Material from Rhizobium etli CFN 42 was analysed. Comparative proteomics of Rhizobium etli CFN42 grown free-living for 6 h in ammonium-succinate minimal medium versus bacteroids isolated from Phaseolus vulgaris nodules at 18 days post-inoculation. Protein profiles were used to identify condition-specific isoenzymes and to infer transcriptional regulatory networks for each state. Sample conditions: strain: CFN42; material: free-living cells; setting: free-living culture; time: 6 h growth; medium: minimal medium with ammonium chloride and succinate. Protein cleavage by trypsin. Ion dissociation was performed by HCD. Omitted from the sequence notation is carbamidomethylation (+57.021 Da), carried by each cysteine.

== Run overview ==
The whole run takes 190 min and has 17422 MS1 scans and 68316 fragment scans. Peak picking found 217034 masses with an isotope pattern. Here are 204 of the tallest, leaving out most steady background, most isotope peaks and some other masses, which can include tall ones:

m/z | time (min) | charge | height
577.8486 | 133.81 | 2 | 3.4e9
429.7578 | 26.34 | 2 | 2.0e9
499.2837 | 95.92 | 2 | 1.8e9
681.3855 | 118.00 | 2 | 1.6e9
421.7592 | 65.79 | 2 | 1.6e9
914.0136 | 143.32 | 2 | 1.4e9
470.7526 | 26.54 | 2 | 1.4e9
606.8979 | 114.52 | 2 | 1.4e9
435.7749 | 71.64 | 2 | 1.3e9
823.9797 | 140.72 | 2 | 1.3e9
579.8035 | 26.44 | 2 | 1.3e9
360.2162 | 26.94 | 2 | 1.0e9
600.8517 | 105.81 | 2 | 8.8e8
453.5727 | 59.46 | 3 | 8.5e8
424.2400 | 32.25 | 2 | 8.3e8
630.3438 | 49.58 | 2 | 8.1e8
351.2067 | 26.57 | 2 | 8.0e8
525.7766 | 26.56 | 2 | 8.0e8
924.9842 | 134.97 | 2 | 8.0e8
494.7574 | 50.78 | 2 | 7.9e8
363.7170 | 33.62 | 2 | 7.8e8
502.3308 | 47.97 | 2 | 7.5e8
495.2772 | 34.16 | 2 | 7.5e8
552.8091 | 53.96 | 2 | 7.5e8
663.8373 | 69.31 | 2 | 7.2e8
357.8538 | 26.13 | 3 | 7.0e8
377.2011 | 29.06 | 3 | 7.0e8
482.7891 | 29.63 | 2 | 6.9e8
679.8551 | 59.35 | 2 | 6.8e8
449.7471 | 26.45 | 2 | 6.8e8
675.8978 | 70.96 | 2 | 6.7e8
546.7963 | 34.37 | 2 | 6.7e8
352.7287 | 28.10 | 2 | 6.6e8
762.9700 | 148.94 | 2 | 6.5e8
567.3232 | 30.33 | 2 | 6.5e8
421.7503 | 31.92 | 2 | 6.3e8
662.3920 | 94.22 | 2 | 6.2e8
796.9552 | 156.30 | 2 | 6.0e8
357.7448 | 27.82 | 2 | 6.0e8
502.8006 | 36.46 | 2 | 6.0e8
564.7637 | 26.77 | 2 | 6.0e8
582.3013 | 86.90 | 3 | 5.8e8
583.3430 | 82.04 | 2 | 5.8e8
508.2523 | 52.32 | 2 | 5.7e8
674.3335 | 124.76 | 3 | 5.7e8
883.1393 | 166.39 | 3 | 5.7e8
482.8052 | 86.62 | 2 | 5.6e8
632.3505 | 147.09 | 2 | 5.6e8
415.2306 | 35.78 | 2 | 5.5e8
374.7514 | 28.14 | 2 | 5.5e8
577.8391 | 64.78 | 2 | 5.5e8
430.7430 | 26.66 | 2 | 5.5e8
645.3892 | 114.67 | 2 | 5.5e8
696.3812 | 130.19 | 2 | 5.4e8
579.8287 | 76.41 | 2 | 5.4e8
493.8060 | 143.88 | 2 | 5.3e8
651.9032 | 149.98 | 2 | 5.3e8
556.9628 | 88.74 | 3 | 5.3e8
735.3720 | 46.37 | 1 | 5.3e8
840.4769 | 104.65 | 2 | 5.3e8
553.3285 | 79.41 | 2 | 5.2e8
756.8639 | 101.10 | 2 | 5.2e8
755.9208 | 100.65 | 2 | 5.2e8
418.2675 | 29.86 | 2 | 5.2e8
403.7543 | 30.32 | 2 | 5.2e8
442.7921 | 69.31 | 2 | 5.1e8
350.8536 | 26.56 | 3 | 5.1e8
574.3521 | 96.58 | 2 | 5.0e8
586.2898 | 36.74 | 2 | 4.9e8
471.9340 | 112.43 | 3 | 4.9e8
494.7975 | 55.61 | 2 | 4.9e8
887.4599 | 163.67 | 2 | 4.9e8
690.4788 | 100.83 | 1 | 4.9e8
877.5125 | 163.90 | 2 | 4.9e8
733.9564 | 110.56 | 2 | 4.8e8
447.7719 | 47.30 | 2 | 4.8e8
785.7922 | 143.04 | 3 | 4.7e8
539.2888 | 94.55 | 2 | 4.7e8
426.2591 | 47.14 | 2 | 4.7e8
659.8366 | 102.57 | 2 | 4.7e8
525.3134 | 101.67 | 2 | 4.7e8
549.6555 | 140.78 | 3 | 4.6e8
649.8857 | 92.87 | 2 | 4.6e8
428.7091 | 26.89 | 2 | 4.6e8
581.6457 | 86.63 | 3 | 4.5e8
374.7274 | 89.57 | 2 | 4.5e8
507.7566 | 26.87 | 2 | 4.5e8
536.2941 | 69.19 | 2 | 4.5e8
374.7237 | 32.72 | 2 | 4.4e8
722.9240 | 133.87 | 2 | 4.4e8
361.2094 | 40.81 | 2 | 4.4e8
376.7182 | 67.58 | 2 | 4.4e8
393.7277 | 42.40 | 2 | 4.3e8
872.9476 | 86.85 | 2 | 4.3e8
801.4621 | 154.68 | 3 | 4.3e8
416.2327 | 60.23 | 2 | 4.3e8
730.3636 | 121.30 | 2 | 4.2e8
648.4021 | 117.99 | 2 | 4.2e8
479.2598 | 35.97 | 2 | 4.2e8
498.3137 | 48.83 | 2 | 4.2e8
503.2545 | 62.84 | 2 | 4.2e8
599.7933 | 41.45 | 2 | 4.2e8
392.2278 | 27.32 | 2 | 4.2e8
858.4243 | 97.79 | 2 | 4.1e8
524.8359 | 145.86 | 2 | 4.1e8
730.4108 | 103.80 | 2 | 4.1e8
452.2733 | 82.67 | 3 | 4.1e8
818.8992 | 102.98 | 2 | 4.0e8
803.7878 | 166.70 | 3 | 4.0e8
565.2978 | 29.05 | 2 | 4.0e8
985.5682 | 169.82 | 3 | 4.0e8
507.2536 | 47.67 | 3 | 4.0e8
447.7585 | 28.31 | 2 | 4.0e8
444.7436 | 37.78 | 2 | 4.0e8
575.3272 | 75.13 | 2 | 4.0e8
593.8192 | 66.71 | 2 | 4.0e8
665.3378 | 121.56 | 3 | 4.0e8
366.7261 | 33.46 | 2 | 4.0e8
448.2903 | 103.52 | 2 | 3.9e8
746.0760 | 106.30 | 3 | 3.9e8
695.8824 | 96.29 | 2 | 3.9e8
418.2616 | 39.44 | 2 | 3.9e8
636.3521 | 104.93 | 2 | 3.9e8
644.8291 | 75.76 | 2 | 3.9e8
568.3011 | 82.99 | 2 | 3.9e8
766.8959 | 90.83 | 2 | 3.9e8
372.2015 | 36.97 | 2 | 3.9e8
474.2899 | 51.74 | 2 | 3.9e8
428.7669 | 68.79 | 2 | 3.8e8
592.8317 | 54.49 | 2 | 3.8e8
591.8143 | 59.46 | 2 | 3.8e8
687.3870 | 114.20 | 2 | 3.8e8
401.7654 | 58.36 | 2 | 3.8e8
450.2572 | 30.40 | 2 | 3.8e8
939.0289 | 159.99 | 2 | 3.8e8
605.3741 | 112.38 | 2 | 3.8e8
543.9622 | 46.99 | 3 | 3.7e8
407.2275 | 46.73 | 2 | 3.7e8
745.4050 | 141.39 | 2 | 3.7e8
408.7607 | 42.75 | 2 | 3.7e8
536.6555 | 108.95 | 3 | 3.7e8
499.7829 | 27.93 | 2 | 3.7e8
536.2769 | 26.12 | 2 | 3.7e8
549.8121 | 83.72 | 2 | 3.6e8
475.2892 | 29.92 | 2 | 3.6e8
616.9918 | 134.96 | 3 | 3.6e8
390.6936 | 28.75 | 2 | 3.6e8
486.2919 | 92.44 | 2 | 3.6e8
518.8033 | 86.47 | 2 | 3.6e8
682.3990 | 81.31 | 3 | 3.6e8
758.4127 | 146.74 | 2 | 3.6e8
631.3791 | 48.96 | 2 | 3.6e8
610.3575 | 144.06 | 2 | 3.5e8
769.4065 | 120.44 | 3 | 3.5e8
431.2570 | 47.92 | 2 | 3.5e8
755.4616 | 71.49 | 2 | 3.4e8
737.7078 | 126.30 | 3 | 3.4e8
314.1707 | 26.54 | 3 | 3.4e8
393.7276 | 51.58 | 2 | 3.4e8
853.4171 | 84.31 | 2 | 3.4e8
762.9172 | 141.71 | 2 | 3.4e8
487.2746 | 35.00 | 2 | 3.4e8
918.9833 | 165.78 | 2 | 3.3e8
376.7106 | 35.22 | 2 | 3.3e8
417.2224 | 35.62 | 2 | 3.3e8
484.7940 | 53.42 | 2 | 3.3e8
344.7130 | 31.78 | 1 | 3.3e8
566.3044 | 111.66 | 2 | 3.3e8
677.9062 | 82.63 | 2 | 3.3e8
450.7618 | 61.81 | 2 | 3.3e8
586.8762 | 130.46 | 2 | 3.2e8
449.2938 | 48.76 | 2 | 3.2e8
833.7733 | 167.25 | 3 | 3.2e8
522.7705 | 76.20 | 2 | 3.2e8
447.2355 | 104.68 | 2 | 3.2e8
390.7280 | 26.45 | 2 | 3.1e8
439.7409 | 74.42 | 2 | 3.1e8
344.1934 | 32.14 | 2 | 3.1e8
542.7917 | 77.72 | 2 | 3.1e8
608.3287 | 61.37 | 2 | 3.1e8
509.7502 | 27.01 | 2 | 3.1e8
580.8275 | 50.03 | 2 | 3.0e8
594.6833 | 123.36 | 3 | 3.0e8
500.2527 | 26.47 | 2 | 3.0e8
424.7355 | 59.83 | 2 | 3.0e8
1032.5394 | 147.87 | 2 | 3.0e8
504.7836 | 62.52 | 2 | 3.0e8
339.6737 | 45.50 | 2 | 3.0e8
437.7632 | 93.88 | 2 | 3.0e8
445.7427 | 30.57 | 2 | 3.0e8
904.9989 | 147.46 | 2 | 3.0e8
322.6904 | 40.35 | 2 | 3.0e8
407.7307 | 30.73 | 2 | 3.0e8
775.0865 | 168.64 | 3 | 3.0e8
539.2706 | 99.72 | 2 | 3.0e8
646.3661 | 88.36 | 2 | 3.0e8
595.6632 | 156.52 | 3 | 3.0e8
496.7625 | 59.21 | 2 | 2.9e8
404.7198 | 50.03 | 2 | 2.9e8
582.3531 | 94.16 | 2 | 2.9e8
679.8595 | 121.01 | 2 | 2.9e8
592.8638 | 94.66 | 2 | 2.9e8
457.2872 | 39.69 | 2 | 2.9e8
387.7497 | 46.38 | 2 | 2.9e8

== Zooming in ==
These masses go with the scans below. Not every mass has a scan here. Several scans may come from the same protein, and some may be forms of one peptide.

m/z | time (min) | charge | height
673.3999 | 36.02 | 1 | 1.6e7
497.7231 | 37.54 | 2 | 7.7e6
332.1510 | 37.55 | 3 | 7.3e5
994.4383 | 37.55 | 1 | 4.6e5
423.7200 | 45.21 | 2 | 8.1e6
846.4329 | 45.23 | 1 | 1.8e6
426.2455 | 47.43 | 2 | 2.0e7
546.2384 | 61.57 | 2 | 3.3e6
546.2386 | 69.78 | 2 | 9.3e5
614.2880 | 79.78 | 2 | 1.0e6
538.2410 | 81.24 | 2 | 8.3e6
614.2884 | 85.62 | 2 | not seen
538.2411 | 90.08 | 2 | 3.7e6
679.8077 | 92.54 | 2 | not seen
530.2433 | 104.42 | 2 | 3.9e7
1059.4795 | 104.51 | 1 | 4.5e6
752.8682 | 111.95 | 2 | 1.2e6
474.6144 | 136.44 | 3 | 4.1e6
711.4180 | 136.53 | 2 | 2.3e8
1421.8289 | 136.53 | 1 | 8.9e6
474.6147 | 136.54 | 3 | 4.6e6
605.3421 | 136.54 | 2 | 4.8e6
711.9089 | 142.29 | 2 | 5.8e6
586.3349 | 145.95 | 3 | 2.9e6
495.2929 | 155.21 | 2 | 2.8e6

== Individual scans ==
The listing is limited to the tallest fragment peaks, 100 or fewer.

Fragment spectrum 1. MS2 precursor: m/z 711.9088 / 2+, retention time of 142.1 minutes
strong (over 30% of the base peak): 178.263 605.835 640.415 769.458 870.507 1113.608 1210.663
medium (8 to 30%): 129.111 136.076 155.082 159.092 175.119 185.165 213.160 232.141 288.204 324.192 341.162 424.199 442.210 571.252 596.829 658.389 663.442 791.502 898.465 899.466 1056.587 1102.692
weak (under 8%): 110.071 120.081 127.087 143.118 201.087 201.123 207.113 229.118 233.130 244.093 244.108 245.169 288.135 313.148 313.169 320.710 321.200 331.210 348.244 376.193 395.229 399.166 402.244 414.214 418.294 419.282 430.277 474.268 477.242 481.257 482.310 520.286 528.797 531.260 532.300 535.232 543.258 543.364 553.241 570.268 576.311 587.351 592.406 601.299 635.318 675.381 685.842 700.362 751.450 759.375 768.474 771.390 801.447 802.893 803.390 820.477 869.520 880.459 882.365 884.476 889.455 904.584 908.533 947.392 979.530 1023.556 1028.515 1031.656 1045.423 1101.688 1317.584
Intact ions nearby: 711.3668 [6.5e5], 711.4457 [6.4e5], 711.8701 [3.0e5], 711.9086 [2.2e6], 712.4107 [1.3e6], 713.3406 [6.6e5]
Best candidate: LVPGWTQ[Deamidated]PIVVGR, very high
Source protein: Isocitrate dehydrogenase [NADP] (icd, A0AAN1BFP8)
Peak identities: 640.415 (y6), 605.835 (y11^2), 870.507 (y8), 1210.663 (y11), 1113.608 (y10), 769.458 (y7), 159.092 (W immonium), 341.162 (int. PGW), 185.165 (a2), 1056.587 (y9), 571.252 (int. PGWTQ[Deamidated]), 175.119 (y1), 155.082 (int. PG), 596.829 (y11-H2O^2), 232.141 (y2), 442.210 (int. PGWT), 213.160 (b2), 331.210 (y3), 430.277 (y4), 543.364 (y5), 288.135 (int. WT), 880.459 (b8), 520.286 (y9-NH3^2), 244.108 (int. GW), 528.797 (y9^2), 320.710 (y6^2), 127.087 (int. PG-CO)

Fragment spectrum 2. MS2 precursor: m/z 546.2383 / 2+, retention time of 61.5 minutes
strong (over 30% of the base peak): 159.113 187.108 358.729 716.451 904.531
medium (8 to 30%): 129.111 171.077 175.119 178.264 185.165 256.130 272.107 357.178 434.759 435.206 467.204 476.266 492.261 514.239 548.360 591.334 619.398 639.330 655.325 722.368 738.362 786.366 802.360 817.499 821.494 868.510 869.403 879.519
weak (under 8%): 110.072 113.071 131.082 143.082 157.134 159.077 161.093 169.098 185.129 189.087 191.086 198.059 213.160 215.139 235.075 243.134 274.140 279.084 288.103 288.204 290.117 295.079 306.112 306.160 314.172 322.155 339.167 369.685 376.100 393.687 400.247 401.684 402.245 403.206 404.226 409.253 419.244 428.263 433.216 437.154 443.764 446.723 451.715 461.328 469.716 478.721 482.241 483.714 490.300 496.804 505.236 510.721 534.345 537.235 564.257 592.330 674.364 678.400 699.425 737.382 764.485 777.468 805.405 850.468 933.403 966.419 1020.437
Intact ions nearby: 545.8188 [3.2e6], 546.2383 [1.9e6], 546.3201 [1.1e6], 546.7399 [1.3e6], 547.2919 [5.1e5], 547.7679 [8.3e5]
Best candidate: ASM[Oxidation]M[Oxidation]YGLMR, high; else ASMM[Oxidation]YGLM[Oxidation]R, very low
Source protein: Isocitrate dehydrogenase [NADP] (icd, A0AAN1BFP8)
Peak identities (first sequence): 639.330 (y5), 476.266 (y4), 786.366 (y6), 175.119 (y1), 467.204 (y7^2), 722.368 (y6-CH4SO), 435.206 (y7-CH4SO^2), 869.403 (y7-CH4SO), 514.239 (precursor-CH4SO^2), 478.721 (y8-CH4SO^2), 306.160 (y2), 933.403 (y7), 510.721 (y8^2), 159.077 (b2), 131.082 (a2), 537.235 (precursor-H2O^2), 306.112 (b3), 419.244 (y3), 1020.437 (y8), 288.103 (b3-H2O), 393.687 (y6^2)

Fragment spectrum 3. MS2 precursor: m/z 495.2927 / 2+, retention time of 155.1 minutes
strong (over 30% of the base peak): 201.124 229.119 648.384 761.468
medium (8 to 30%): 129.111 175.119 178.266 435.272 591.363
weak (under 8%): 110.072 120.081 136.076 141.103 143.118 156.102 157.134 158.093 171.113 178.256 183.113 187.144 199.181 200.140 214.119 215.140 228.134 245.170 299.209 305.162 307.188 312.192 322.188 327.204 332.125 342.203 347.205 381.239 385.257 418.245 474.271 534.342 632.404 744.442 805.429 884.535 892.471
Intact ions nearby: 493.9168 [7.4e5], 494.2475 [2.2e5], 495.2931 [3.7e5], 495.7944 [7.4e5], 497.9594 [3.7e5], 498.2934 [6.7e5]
Best candidate: N[Deamidated]ILGGVIFR, very high
Source protein: Isocitrate dehydrogenase [NADP] (icd, A0AAN1BFP8)
Peak identities: 201.124 (a2), 648.384 (y6), 761.468 (y7), 229.119 (b2), 591.363 (y5), 175.119 (y1), 435.272 (y3), 120.081 (F immonium), 327.204 (int. LGGV), 171.113 (int. LG), 534.342 (y4), 322.188 (y2), 305.162 (y2-NH3), 418.245 (y3-NH3), 228.134 (int. LGG), 342.203 (b3), 143.118 (int. LG-CO), 214.119 (int. GGV), 744.442 (y7-NH3), 158.093 (y1-NH3), 381.239 (y7^2)

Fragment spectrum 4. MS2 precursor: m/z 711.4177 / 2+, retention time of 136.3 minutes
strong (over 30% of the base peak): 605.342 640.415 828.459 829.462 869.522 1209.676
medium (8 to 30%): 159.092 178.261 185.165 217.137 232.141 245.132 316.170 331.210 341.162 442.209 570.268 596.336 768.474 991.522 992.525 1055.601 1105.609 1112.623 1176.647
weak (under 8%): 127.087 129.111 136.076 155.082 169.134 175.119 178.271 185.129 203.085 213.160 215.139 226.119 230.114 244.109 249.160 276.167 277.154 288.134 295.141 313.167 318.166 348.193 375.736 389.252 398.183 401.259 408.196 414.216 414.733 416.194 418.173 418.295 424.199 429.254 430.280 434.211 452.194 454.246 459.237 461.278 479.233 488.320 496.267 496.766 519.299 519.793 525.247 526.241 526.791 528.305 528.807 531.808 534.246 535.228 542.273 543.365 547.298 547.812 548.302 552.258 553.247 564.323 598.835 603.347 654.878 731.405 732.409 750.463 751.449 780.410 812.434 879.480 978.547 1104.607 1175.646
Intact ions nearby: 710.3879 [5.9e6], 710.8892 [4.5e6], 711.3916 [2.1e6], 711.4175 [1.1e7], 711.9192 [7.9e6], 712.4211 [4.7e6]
Relative to scan 1, this peptide measures about 0.98 Da lighter. The peaks in common include scan 1's b2, y1, y2, y3, y4, y5 and y6. Shifted by that mass, divided by the ion's charge: that scan's b8 to 879.480, y7 to 768.474, y8 to 869.522, y9 to 1055.601, y9^2 to 528.305.
Best candidate: LVPGWTQPIVVGR, very high
Source protein: Isocitrate dehydrogenase [NADP] (icd, A0AAN1BFP8)
Peak identities: 605.342 (y11^2), 640.415 (y6), 869.522 (y8), 1209.676 (y11), 768.474 (y7), 1112.623 (y10), 341.162 (int. PGW), 159.092 (W immonium), 570.268 (int. PGWTQ), 185.165 (a2), 1055.601 (y9), 442.209 (int. PGWT), 596.336 (y11-H2O^2), 232.141 (y2), 331.210 (y3), 213.160 (b2), 155.082 (int. PG), 430.280 (y4), 175.119 (y1), 751.449 (y7-NH3), 398.183 (int. WTQ-H2O), 879.480 (b8), 654.878 (y12^2), 543.365 (y5), 244.109 (int. GW), 519.299 (y9-H2O^2), 519.793 (y9-NH3^2), 547.812 (y10-H2O^2), 288.134 (int. WT), 548.302 (y10-NH3^2), 528.807 (y9^2 13C), 127.087 (int. PG-CO), 528.305 (y9^2), 416.194 (int. WTQ), 230.114 (int. TQ), 226.119 (int. QP)
Probably co-isolated: LMALYPQDVITR [z=2] - 245.132 (b2), 276.167 (y2), 316.170 (b3), 389.252 (y3), 429.254 (b4), 488.320 (y4), 603.347 (y5), 731.405 (y6), 828.459 (y7), 991.522 (y8), 1104.607 (y9), 1175.646 (y10)

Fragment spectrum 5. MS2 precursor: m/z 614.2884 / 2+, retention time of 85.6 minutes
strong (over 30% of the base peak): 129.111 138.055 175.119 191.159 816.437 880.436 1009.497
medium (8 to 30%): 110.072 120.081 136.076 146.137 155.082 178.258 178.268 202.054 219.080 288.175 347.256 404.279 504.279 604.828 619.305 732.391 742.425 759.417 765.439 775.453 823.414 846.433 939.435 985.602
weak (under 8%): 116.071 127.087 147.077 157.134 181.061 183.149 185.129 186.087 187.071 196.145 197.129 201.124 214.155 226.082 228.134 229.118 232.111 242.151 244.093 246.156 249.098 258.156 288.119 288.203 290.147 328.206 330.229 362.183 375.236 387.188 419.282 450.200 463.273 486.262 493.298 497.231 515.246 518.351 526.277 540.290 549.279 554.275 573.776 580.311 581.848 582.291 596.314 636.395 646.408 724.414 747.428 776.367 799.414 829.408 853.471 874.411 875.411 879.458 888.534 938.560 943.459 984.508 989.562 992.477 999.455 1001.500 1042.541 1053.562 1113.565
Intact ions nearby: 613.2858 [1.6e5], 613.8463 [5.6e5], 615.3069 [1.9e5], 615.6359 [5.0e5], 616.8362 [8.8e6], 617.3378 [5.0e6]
Best candidate: AM[Oxidation]YNLDESIR, very high
Source protein: Isocitrate dehydrogenase [NADP] (icd, A0AAN1BFP8)
Peak identities: 1009.497 (y8), 175.119 (y1), 846.433 (y7), 219.080 (b2), 732.391 (y6), 619.305 (y5), 504.279 (y4), 136.076 (Y immonium), 155.082 (b2-CH4SO), 582.291 (precursor-CH4SO^2), 829.408 (y7-NH3), 375.236 (y3), 288.203 (y2), 992.477 (y8-NH3)

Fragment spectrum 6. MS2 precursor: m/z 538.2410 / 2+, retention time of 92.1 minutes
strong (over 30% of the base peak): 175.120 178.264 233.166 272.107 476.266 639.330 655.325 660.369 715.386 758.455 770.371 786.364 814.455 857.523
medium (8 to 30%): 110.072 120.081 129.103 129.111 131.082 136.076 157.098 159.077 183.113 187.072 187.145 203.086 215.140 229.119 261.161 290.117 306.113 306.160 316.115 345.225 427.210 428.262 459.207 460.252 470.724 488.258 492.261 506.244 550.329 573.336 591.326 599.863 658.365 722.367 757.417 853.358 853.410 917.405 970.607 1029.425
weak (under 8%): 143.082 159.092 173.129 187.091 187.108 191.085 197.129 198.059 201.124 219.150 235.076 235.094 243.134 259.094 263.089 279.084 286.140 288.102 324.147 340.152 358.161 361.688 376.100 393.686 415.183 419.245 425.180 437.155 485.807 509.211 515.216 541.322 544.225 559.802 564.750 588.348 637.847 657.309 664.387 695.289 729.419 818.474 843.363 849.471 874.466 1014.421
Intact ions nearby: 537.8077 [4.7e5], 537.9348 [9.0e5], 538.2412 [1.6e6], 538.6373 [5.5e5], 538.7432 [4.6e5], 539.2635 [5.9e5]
Against scan 2, the neutral mass is about 15.99 Da lighter. Recurring here: that scan's b2, y1, y2, y3, y4, y5, y6 and y6^2. Moved by the same mass, divided by the ion's charge: that scan's b3 to 290.117, y7 to 917.405, y7^2 to 459.207.
Best candidate: ASMM[Oxidation]YGLMR, moderate; else ASM[Oxidation]MYGLMR, very low
Source protein: Isocitrate dehydrogenase [NADP] (icd, A0AAN1BFP8)
Peak identities (first sequence): 639.330 (y5), 476.266 (y4), 786.364 (y6), 175.120 (y1), 272.107 (b3-H2O), 722.367 (y6-CH4SO), 131.082 (a2), 159.077 (b2), 917.405 (y7), 427.210 (y7-CH4SO^2), 853.410 (y7-CH4SO), 459.207 (y7^2), 306.160 (y2), 290.117 (b3), 506.244 (precursor-CH4SO^2), 136.076 (Y immonium), 393.686 (y6^2), 419.245 (y3), 361.688 (y6-CH4SO^2), 437.155 (b4)
Probably co-isolated: LFVGGLGQGAR [z=2] - 261.161 (b2), 488.258 (y5), 658.365 (y7), 715.386 (y8), 814.455 (y9)

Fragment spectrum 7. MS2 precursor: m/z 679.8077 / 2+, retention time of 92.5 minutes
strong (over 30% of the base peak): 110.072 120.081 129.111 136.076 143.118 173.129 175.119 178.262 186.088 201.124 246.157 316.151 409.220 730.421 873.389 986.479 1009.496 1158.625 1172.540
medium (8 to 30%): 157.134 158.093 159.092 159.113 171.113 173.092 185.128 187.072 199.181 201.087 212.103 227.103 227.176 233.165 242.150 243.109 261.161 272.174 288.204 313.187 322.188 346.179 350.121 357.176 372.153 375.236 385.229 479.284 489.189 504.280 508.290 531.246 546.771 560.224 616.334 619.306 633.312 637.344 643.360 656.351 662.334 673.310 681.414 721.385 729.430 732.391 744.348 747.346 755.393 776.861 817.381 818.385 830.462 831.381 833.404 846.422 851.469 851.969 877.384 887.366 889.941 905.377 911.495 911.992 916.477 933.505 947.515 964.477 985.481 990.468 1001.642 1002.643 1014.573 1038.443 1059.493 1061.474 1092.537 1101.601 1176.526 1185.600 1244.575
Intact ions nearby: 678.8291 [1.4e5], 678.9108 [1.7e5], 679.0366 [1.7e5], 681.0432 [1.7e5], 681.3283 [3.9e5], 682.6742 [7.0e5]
Against scan 5, this peptide measures about 131.04 Da heavier. Shared peaks include scan 5's y1, y2, y3, y4, y5, y6 and y8. Shifted by that mass: scan 5's b2 to 350.121 (b3 here).
Best candidate: MAM[Oxidation]YNLDESIR, moderate; else M[Oxidation]AMYNLDESIR, very low
Source protein: Isocitrate dehydrogenase [NADP] (icd, A0AAN1BFP8)
Peak identities (first sequence): 175.119 (y1), 136.076 (Y immonium), 1009.496 (y8), 158.093 (y1-NH3), 732.391 (y6), 619.306 (y5), 504.280 (y4), 288.204 (y2), 375.236 (y3), 350.121 (b3), 1092.537 (y9-CH4SO)

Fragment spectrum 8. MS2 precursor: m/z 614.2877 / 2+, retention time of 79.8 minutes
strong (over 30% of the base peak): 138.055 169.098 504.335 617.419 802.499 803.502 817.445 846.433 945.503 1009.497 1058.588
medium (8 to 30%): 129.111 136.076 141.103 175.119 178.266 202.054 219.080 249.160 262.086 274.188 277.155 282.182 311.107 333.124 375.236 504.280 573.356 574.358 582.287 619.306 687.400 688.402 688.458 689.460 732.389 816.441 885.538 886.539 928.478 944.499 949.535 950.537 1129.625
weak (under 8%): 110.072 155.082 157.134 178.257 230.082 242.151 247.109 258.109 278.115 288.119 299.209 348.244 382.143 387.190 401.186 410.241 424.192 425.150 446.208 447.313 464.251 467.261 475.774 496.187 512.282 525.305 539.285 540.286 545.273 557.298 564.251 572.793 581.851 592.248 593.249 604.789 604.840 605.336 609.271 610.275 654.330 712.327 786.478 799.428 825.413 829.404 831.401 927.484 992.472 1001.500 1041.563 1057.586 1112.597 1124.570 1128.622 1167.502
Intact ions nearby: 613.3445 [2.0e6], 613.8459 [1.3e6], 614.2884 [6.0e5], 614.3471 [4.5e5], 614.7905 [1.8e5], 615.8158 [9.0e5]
The same precursor as scan 5, but 6 min earlier. Shared peaks include that scan's b2, y1, y3, y4, y5, y6, y7 and y8.
Best candidate: AM[Oxidation]YNLDESIR, very high
Source protein: Isocitrate dehydrogenase [NADP] (icd, A0AAN1BFP8)
Peak identities: 1009.497 (y8), 846.433 (y7), 175.119 (y1), 619.306 (y5), 136.076 (Y immonium), 219.080 (b2), 732.389 (y6), 504.280 (y4), 582.287 (precursor-CH4SO^2), 375.236 (y3), 155.082 (b2-CH4SO), 609.271 (b5), 496.187 (b4), 425.150 (int. M[Oxidation]YN), 992.472 (y8-NH3), 829.404 (y7-NH3), 545.273 (b5-CH4SO), 592.248 (b5-NH3), 382.143 (b3)

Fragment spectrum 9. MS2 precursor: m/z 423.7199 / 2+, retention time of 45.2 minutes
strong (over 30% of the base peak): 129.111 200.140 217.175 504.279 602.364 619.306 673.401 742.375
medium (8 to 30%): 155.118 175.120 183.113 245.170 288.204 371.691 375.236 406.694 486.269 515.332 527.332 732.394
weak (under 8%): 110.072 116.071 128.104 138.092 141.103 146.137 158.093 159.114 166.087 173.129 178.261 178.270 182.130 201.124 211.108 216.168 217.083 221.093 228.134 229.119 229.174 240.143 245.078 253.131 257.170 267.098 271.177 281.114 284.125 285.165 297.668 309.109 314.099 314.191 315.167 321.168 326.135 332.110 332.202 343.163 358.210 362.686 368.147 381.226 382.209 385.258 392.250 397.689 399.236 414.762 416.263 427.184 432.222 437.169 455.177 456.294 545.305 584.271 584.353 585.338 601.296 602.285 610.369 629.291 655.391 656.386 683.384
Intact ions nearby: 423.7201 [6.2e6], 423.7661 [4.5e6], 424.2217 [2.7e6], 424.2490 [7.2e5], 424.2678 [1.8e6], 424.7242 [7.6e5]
Relative to scan 8, the neutral mass is about 381.14 Da lighter. Shared peaks include that scan's y1, y3, y4, y5 and y6. Shifted by that mass: scan 8's b5 to 228.134 (b2 here).
Best candidate: NLDESIR, very high
Source protein: Isocitrate dehydrogenase [NADP] (icd, A0AAN1BFP8)
Peak identities: 619.306 (y5), 200.140 (a2), 504.279 (y4), 175.120 (y1), 375.236 (y3), 183.113 (int. SI-H2O), 288.204 (y2), 486.269 (y4-H2O), 732.394 (y6), 201.124 (int. SI), 228.134 (b2), 601.296 (y5-H2O), 271.177 (y2-NH3), 158.093 (y1-NH3), 211.108 (b2-NH3), 332.110 (int. DES), 602.285 (y5-NH3), 358.210 (y3-NH3), 314.099 (int. DES-H2O), 245.078 (int. DE), 315.167 (a3), 229.119 (int. LD), 173.129 (int. SI-CO), 343.163 (b3), 326.135 (b3-NH3), 217.083 (int. ES), 455.177 (b4-NH3)

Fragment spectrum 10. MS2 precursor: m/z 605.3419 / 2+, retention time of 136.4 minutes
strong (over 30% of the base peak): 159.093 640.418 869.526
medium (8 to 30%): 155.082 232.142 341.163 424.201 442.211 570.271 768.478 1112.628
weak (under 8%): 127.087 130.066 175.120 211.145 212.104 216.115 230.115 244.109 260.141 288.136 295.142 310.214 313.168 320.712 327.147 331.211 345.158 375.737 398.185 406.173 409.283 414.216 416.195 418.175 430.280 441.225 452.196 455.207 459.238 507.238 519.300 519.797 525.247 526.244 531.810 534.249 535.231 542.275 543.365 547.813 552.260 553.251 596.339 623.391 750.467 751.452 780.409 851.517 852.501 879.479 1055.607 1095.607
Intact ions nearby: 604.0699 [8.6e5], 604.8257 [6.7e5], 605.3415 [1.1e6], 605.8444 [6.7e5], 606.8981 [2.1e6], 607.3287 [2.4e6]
Relative to scan 4, the neutral mass is about 212.15 Da lighter. The two peak together, so the shorter may have broken off the longer in the ion source. Shared peaks include that scan's y3, y4, y5, y6, y7, y8, y9 and y10.
Best candidate: PGWTQPIVVGR, very high
Source protein: Isocitrate dehydrogenase [NADP] (icd, A0AAN1BFP8)
Peak identities: 640.418 (y6), 869.526 (y8), 159.093 (W immonium), 768.478 (y7), 341.163 (b3), 1112.628 (y10), 570.271 (b5), 155.082 (b2), 442.211 (b4), 424.201 (b4-H2O), 232.142 (y2), 1055.607 (y9), 331.211 (y3), 430.280 (y4), 552.260 (b5-H2O), 751.452 (y7-NH3), 596.339 (precursor-H2O^2), 244.109 (int. GW), 398.185 (int. WTQ-H2O), 313.168 (a3), 543.365 (y5), 175.120 (y1), 414.216 (a4), 230.115 (int. TQ), 127.087 (a2), 288.136 (int. WT), 310.214 (int. PIV), 623.391 (y6-NH3), 542.275 (a5), 212.104 (int. TQ-H2O), 320.712 (y6^2), 852.501 (y8-NH3), 345.158 (int. GWT), 327.147 (int. GWT-H2O), 519.797 (y9-NH3^2), 416.195 (int. WTQ), 216.115 (int. GW-CO), 879.479 (b8), 260.141 (int. WT-CO), 547.813 (y10-H2O^2), 1095.607 (y10-NH3), 409.283 (int. PIVV), 519.300 (y9-H2O^2), 211.145 (int. PI), 780.409 (b7), 851.517 (y8-H2O)

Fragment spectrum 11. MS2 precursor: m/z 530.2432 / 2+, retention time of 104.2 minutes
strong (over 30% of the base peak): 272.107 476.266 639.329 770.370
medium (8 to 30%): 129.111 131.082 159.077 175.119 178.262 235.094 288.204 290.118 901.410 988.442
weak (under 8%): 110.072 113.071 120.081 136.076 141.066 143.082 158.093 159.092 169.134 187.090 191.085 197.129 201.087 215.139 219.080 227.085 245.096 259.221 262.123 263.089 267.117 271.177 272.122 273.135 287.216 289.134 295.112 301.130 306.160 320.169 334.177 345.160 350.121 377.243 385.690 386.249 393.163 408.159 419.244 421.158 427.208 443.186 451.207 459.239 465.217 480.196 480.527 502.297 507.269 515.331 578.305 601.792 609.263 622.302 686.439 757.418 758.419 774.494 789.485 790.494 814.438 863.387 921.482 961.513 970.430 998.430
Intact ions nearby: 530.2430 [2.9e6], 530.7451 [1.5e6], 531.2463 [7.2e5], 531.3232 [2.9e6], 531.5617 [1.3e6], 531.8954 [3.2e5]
Relative to scan 2, this peptide measures about 31.99 Da lighter. Recurring here: that scan's b2, y1, y2, y3, y4 and y5. Shifted by that mass, divided by the ion's charge: that scan's y7 to 901.410, y7^2 to 451.207, y8 to 988.442.
Best candidate: ASMMYGLMR, very high
Source protein: Isocitrate dehydrogenase [NADP] (icd, A0AAN1BFP8)
Peak identities: 639.329 (y5), 770.370 (y6), 476.266 (y4), 272.107 (b3-H2O), 901.410 (y7), 175.119 (y1), 235.094 (int. MM-CO), 159.077 (b2), 290.118 (b3), 131.082 (a2), 988.442 (y8), 263.089 (int. MM), 191.085 (int. SM-CO), 306.160 (y2), 219.080 (int. SM), 419.244 (y3), 267.117 (int. MY-CO), 289.134 (y2-NH3), 136.076 (Y immonium), 970.430 (y8-H2O), 622.302 (y5-NH3), 421.158 (b4), 350.121 (int. SMM), 334.177 (int. YGL), 158.093 (y1-NH3), 459.239 (y4-NH3), 262.123 (a3), 393.163 (a4), 385.690 (y6^2), 295.112 (int. MY), 320.169 (y5^2), 465.217 (int. MYGL), 141.066 (b2-H2O), 451.207 (y7^2)

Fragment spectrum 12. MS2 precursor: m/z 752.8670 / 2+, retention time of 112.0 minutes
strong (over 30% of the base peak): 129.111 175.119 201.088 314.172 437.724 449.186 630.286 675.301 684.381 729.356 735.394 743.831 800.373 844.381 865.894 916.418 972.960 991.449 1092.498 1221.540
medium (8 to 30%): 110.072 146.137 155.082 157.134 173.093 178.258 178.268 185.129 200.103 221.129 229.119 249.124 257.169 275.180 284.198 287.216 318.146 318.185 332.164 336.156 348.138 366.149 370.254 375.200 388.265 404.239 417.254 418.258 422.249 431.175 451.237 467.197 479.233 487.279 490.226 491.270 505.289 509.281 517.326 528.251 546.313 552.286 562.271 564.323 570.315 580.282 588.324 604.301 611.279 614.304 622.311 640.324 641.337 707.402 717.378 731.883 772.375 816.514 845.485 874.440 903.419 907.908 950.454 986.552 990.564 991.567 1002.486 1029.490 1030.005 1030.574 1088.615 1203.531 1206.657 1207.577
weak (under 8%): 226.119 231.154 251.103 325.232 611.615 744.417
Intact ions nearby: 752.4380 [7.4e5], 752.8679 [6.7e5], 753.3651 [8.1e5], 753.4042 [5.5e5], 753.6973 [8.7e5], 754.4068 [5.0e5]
Best candidate: ALVETFDVPENDR, very high
Source protein: Hypothetical conserved protein (RHE_CH03539, Q2K4E1)
Peak identities: 630.286 (y5), 1092.498 (y9), 175.119 (y1), 991.449 (y8), 729.356 (y6), 844.381 (y7), 1221.540 (y10), 185.129 (b2), 157.134 (a2), 284.198 (b3), 611.279 (y10^2), 1203.531 (y10-H2O)
Probably co-isolated: AELLTMIHSSGEDLRDDAER [z=3] - 201.088 (b2), 314.172 (b3), 375.200 (y3), 490.226 (y4), 874.440 (y7)

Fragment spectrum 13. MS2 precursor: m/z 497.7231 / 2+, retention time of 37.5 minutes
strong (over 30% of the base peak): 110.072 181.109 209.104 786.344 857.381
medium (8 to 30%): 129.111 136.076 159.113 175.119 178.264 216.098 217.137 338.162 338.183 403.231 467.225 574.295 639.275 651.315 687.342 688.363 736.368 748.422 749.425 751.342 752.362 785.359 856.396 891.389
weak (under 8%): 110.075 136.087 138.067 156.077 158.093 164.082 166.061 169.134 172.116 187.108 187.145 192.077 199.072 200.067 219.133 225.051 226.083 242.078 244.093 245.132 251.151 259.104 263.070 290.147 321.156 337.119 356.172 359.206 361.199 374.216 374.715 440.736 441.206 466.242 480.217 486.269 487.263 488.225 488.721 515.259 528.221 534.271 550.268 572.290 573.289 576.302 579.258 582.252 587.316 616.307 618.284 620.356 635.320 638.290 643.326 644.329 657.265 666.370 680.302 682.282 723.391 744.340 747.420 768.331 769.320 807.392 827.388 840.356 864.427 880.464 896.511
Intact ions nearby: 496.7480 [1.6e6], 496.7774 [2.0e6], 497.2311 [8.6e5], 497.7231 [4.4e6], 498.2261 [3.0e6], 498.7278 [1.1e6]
Best candidate: HAFGDQ[Deamidated]YR, very high
Source protein: Isocitrate dehydrogenase [NADP] (icd, A0AAN1BFP8)
Peak identities: 786.344 (y6), 209.104 (b2), 857.381 (y7), 110.072 (H immonium), 181.109 (a2), 338.183 (y2), 175.119 (y1), 639.275 (y5), 338.162 (b3-H2O), 467.225 (y3), 136.076 (Y immonium), 488.721 (precursor-H2O^2), 657.265 (b6), 528.221 (b5), 158.093 (y1-NH3), 356.172 (b3), 321.156 (y2-NH3), 769.320 (y6-NH3), 840.356 (y7-NH3), 582.252 (y4), 768.331 (y6-H2O)

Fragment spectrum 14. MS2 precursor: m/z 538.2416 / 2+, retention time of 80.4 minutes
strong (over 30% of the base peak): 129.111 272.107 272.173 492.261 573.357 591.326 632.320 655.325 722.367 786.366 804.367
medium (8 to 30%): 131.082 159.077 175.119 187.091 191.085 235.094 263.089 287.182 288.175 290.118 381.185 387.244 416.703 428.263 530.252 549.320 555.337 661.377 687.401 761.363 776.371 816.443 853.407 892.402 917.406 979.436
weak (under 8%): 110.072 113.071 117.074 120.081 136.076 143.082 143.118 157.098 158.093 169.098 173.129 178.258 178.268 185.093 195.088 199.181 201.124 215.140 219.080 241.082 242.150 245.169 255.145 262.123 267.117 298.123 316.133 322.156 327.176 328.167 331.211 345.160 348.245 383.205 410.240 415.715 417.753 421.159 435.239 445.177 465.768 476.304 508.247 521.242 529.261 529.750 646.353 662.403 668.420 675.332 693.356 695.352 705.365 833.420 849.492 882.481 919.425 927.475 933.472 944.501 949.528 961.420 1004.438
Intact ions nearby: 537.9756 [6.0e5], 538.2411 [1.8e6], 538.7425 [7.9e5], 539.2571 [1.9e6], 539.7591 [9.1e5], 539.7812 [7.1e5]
Against scan 2, the neutral mass is about 15.99 Da lighter. Shared peaks include that scan's b2, y1 and y6. Moved by the same mass: scan 2's b3 to 290.118, y7 to 917.406, y8 to 1004.438.
Best candidate: ASMMYGLM[Oxidation]R, very high
Source protein: Isocitrate dehydrogenase [NADP] (icd, A0AAN1BFP8)
Peak identities: 655.325 (y5), 786.366 (y6), 591.326 (y5-CH4SO), 272.107 (b3-H2O), 492.261 (y4), 722.367 (y6-CH4SO), 175.119 (y1), 428.263 (y4-CH4SO), 917.406 (y7), 853.407 (y7-CH4SO), 290.118 (b3), 159.077 (b2), 131.082 (a2), 136.076 (Y immonium), 435.239 (y3), 322.156 (y2), 328.167 (y5^2), 1004.438 (y8), 421.159 (b4), 158.093 (y1-NH3), 262.123 (a3)

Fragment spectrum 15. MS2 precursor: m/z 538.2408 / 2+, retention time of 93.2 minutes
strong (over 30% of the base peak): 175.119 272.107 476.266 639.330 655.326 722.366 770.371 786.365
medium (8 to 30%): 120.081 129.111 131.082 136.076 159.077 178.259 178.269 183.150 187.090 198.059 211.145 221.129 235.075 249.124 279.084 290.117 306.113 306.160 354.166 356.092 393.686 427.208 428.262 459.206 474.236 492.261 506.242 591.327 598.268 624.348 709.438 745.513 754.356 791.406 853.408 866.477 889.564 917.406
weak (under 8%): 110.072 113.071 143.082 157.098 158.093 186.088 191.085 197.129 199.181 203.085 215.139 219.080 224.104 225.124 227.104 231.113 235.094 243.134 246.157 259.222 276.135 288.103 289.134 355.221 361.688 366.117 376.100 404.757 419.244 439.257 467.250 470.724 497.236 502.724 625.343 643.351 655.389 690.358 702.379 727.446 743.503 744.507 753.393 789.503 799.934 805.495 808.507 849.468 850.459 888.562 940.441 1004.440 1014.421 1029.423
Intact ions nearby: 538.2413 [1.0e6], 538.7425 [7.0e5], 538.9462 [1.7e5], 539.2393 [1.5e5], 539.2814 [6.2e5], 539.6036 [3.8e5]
Same precursor as scan 14, but 13 min later. A modification may sit on another residue here, which would move the fragments between the two sites. Recurring here: scan 14's b2, b3, y1, y6, y7 and y8.
Best candidate: ASMM[Oxidation]YGLMR, moderate; else ASM[Oxidation]MYGLMR, very low
Source protein: Isocitrate dehydrogenase [NADP] (icd, A0AAN1BFP8)
Peak identities (first sequence): 639.330 (y5), 476.266 (y4), 786.365 (y6), 272.107 (b3-H2O), 175.119 (y1), 722.366 (y6-CH4SO), 917.406 (y7), 853.408 (y7-CH4SO), 427.208 (y7-CH4SO^2), 159.077 (b2), 306.160 (y2), 131.082 (a2), 290.117 (b3), 506.242 (precursor-CH4SO^2), 459.206 (y7^2), 136.076 (Y immonium), 393.686 (y6^2), 470.724 (y8-CH4SO^2), 289.134 (y2-NH3), 1004.440 (y8), 366.117 (int. SMM[Oxidation]), 419.244 (y3), 940.441 (y8-CH4SO), 158.093 (y1-NH3), 502.724 (y8^2), 361.688 (y6-CH4SO^2)

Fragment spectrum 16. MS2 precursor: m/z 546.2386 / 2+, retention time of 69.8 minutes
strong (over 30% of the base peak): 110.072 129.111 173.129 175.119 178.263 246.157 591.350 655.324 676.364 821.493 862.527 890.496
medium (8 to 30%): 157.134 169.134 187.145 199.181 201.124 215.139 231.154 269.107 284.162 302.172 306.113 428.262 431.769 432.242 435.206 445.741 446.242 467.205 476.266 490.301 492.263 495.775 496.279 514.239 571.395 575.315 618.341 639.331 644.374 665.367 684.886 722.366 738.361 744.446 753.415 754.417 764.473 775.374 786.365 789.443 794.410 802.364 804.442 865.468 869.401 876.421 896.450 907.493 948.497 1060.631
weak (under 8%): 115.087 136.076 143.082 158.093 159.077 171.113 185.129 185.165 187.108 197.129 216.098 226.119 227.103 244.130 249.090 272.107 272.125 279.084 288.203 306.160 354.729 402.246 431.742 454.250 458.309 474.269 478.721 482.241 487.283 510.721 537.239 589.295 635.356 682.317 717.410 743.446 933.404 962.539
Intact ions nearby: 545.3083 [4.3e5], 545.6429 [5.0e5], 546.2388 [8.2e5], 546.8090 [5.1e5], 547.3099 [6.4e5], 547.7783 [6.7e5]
Same precursor as scan 2, but 8 min later. Shared peaks include scan 2's y1, y2, y4, y5, y6, y7, y7^2 and y8^2.
Best candidate: ASM[Oxidation]M[Oxidation]YGLMR, high
Source protein: Isocitrate dehydrogenase [NADP] (icd, A0AAN1BFP8)
Peak identities: 175.119 (y1), 786.365 (y6), 639.331 (y5), 476.266 (y4), 467.205 (y7^2), 722.366 (y6-CH4SO), 435.206 (y7-CH4SO^2), 514.239 (precursor-CH4SO^2), 306.113 (b3), 869.401 (y7-CH4SO), 136.076 (Y immonium), 510.721 (y8^2), 158.093 (y1-NH3), 306.160 (y2), 537.239 (precursor-H2O^2), 478.721 (y8-CH4SO^2), 159.077 (b2), 933.404 (y7)

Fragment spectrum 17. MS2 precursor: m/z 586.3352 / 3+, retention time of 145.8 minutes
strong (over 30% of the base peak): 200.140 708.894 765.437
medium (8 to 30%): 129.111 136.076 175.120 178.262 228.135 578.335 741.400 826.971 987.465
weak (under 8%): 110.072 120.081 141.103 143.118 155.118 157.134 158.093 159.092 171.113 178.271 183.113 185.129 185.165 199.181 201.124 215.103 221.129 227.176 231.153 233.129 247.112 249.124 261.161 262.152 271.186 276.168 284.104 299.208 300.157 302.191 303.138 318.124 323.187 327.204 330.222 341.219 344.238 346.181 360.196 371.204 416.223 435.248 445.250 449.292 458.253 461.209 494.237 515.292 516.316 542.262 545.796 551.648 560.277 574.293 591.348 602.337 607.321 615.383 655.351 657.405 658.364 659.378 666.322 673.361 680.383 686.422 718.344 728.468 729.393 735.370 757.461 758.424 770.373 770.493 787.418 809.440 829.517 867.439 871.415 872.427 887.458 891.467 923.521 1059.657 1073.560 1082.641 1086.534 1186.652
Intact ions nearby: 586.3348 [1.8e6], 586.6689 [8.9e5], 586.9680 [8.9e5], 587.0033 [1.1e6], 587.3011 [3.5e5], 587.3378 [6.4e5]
Best candidate: NILGGVIFREPIICR, very high
Source protein: Isocitrate dehydrogenase [NADP] (icd, A0AAN1BFP8)
Peak identities: 765.437 (y13^2), 200.140 (a2), 708.894 (y12^2), 228.135 (b2), 175.120 (y1), 680.383 (y11^2), 602.337 (y9^2), 341.219 (b3), 1073.560 (y8-NH3), 120.081 (F immonium), 199.181 (int. IL-CO), 227.176 (int. IL), 143.118 (int. LG-CO), 318.124 (y2-NH3), 171.113 (int. LG), 327.204 (int. LGGV), 1186.652 (y9-NH3), 787.418 (y6), 545.796 (y8^2), 261.161 (int. IF), 158.093 (y1-NH3)

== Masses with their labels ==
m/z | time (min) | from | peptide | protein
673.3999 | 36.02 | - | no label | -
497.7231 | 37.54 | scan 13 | HAFGDQ[Deamidated]YR | icd
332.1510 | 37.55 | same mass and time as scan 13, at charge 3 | HAFGDQ[Deamidated]YR | icd
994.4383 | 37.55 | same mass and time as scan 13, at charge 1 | HAFGDQ[Deamidated]YR | icd
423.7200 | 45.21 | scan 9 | NLDESIR | icd
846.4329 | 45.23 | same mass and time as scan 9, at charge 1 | NLDESIR | icd
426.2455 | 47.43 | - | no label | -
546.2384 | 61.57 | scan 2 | ASM[Oxidation]M[Oxidation]YGLMR (site uncertain) | icd
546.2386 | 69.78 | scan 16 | ASM[Oxidation]M[Oxidation]YGLMR | icd
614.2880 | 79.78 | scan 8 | AM[Oxidation]YNLDESIR | icd
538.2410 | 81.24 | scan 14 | ASMMYGLM[Oxidation]R | icd
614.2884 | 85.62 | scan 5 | AM[Oxidation]YNLDESIR | icd
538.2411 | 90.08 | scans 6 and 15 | ASMM[Oxidation]YGLMR (site uncertain) | icd
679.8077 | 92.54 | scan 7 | MAM[Oxidation]YNLDESIR (site uncertain) | icd
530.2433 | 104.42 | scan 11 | ASMMYGLMR | icd
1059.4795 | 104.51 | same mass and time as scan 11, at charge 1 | ASMMYGLMR | icd
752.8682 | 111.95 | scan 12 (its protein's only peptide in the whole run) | ALVETFDVPENDR | Hypothetical conserved protein (Q2K4E1) (rests on one peptide)
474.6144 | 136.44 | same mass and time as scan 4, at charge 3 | LVPGWTQPIVVGR | icd
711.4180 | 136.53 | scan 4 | LVPGWTQPIVVGR | icd
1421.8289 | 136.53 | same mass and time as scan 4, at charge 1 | LVPGWTQPIVVGR | icd
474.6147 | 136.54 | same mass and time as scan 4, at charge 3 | LVPGWTQPIVVGR | icd
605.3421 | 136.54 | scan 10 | PGWTQPIVVGR | icd
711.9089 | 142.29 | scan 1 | LVPGWTQ[Deamidated]PIVVGR | icd
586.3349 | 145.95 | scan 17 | NILGGVIFREPIICR | icd
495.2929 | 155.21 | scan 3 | N[Deamidated]ILGGVIFR | icd

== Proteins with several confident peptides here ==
- Scans 1, 2, 3, 4, 5, 6, 7, 8, 9, 10, 11, 13, 14, 15, 16 and 17: 9 peptides of Isocitrate dehydrogenase [NADP] (icd, A0AAN1BFP8). These scans cover residues 101-115, 120-140, 178-188 and 193-201 of its 403 residues.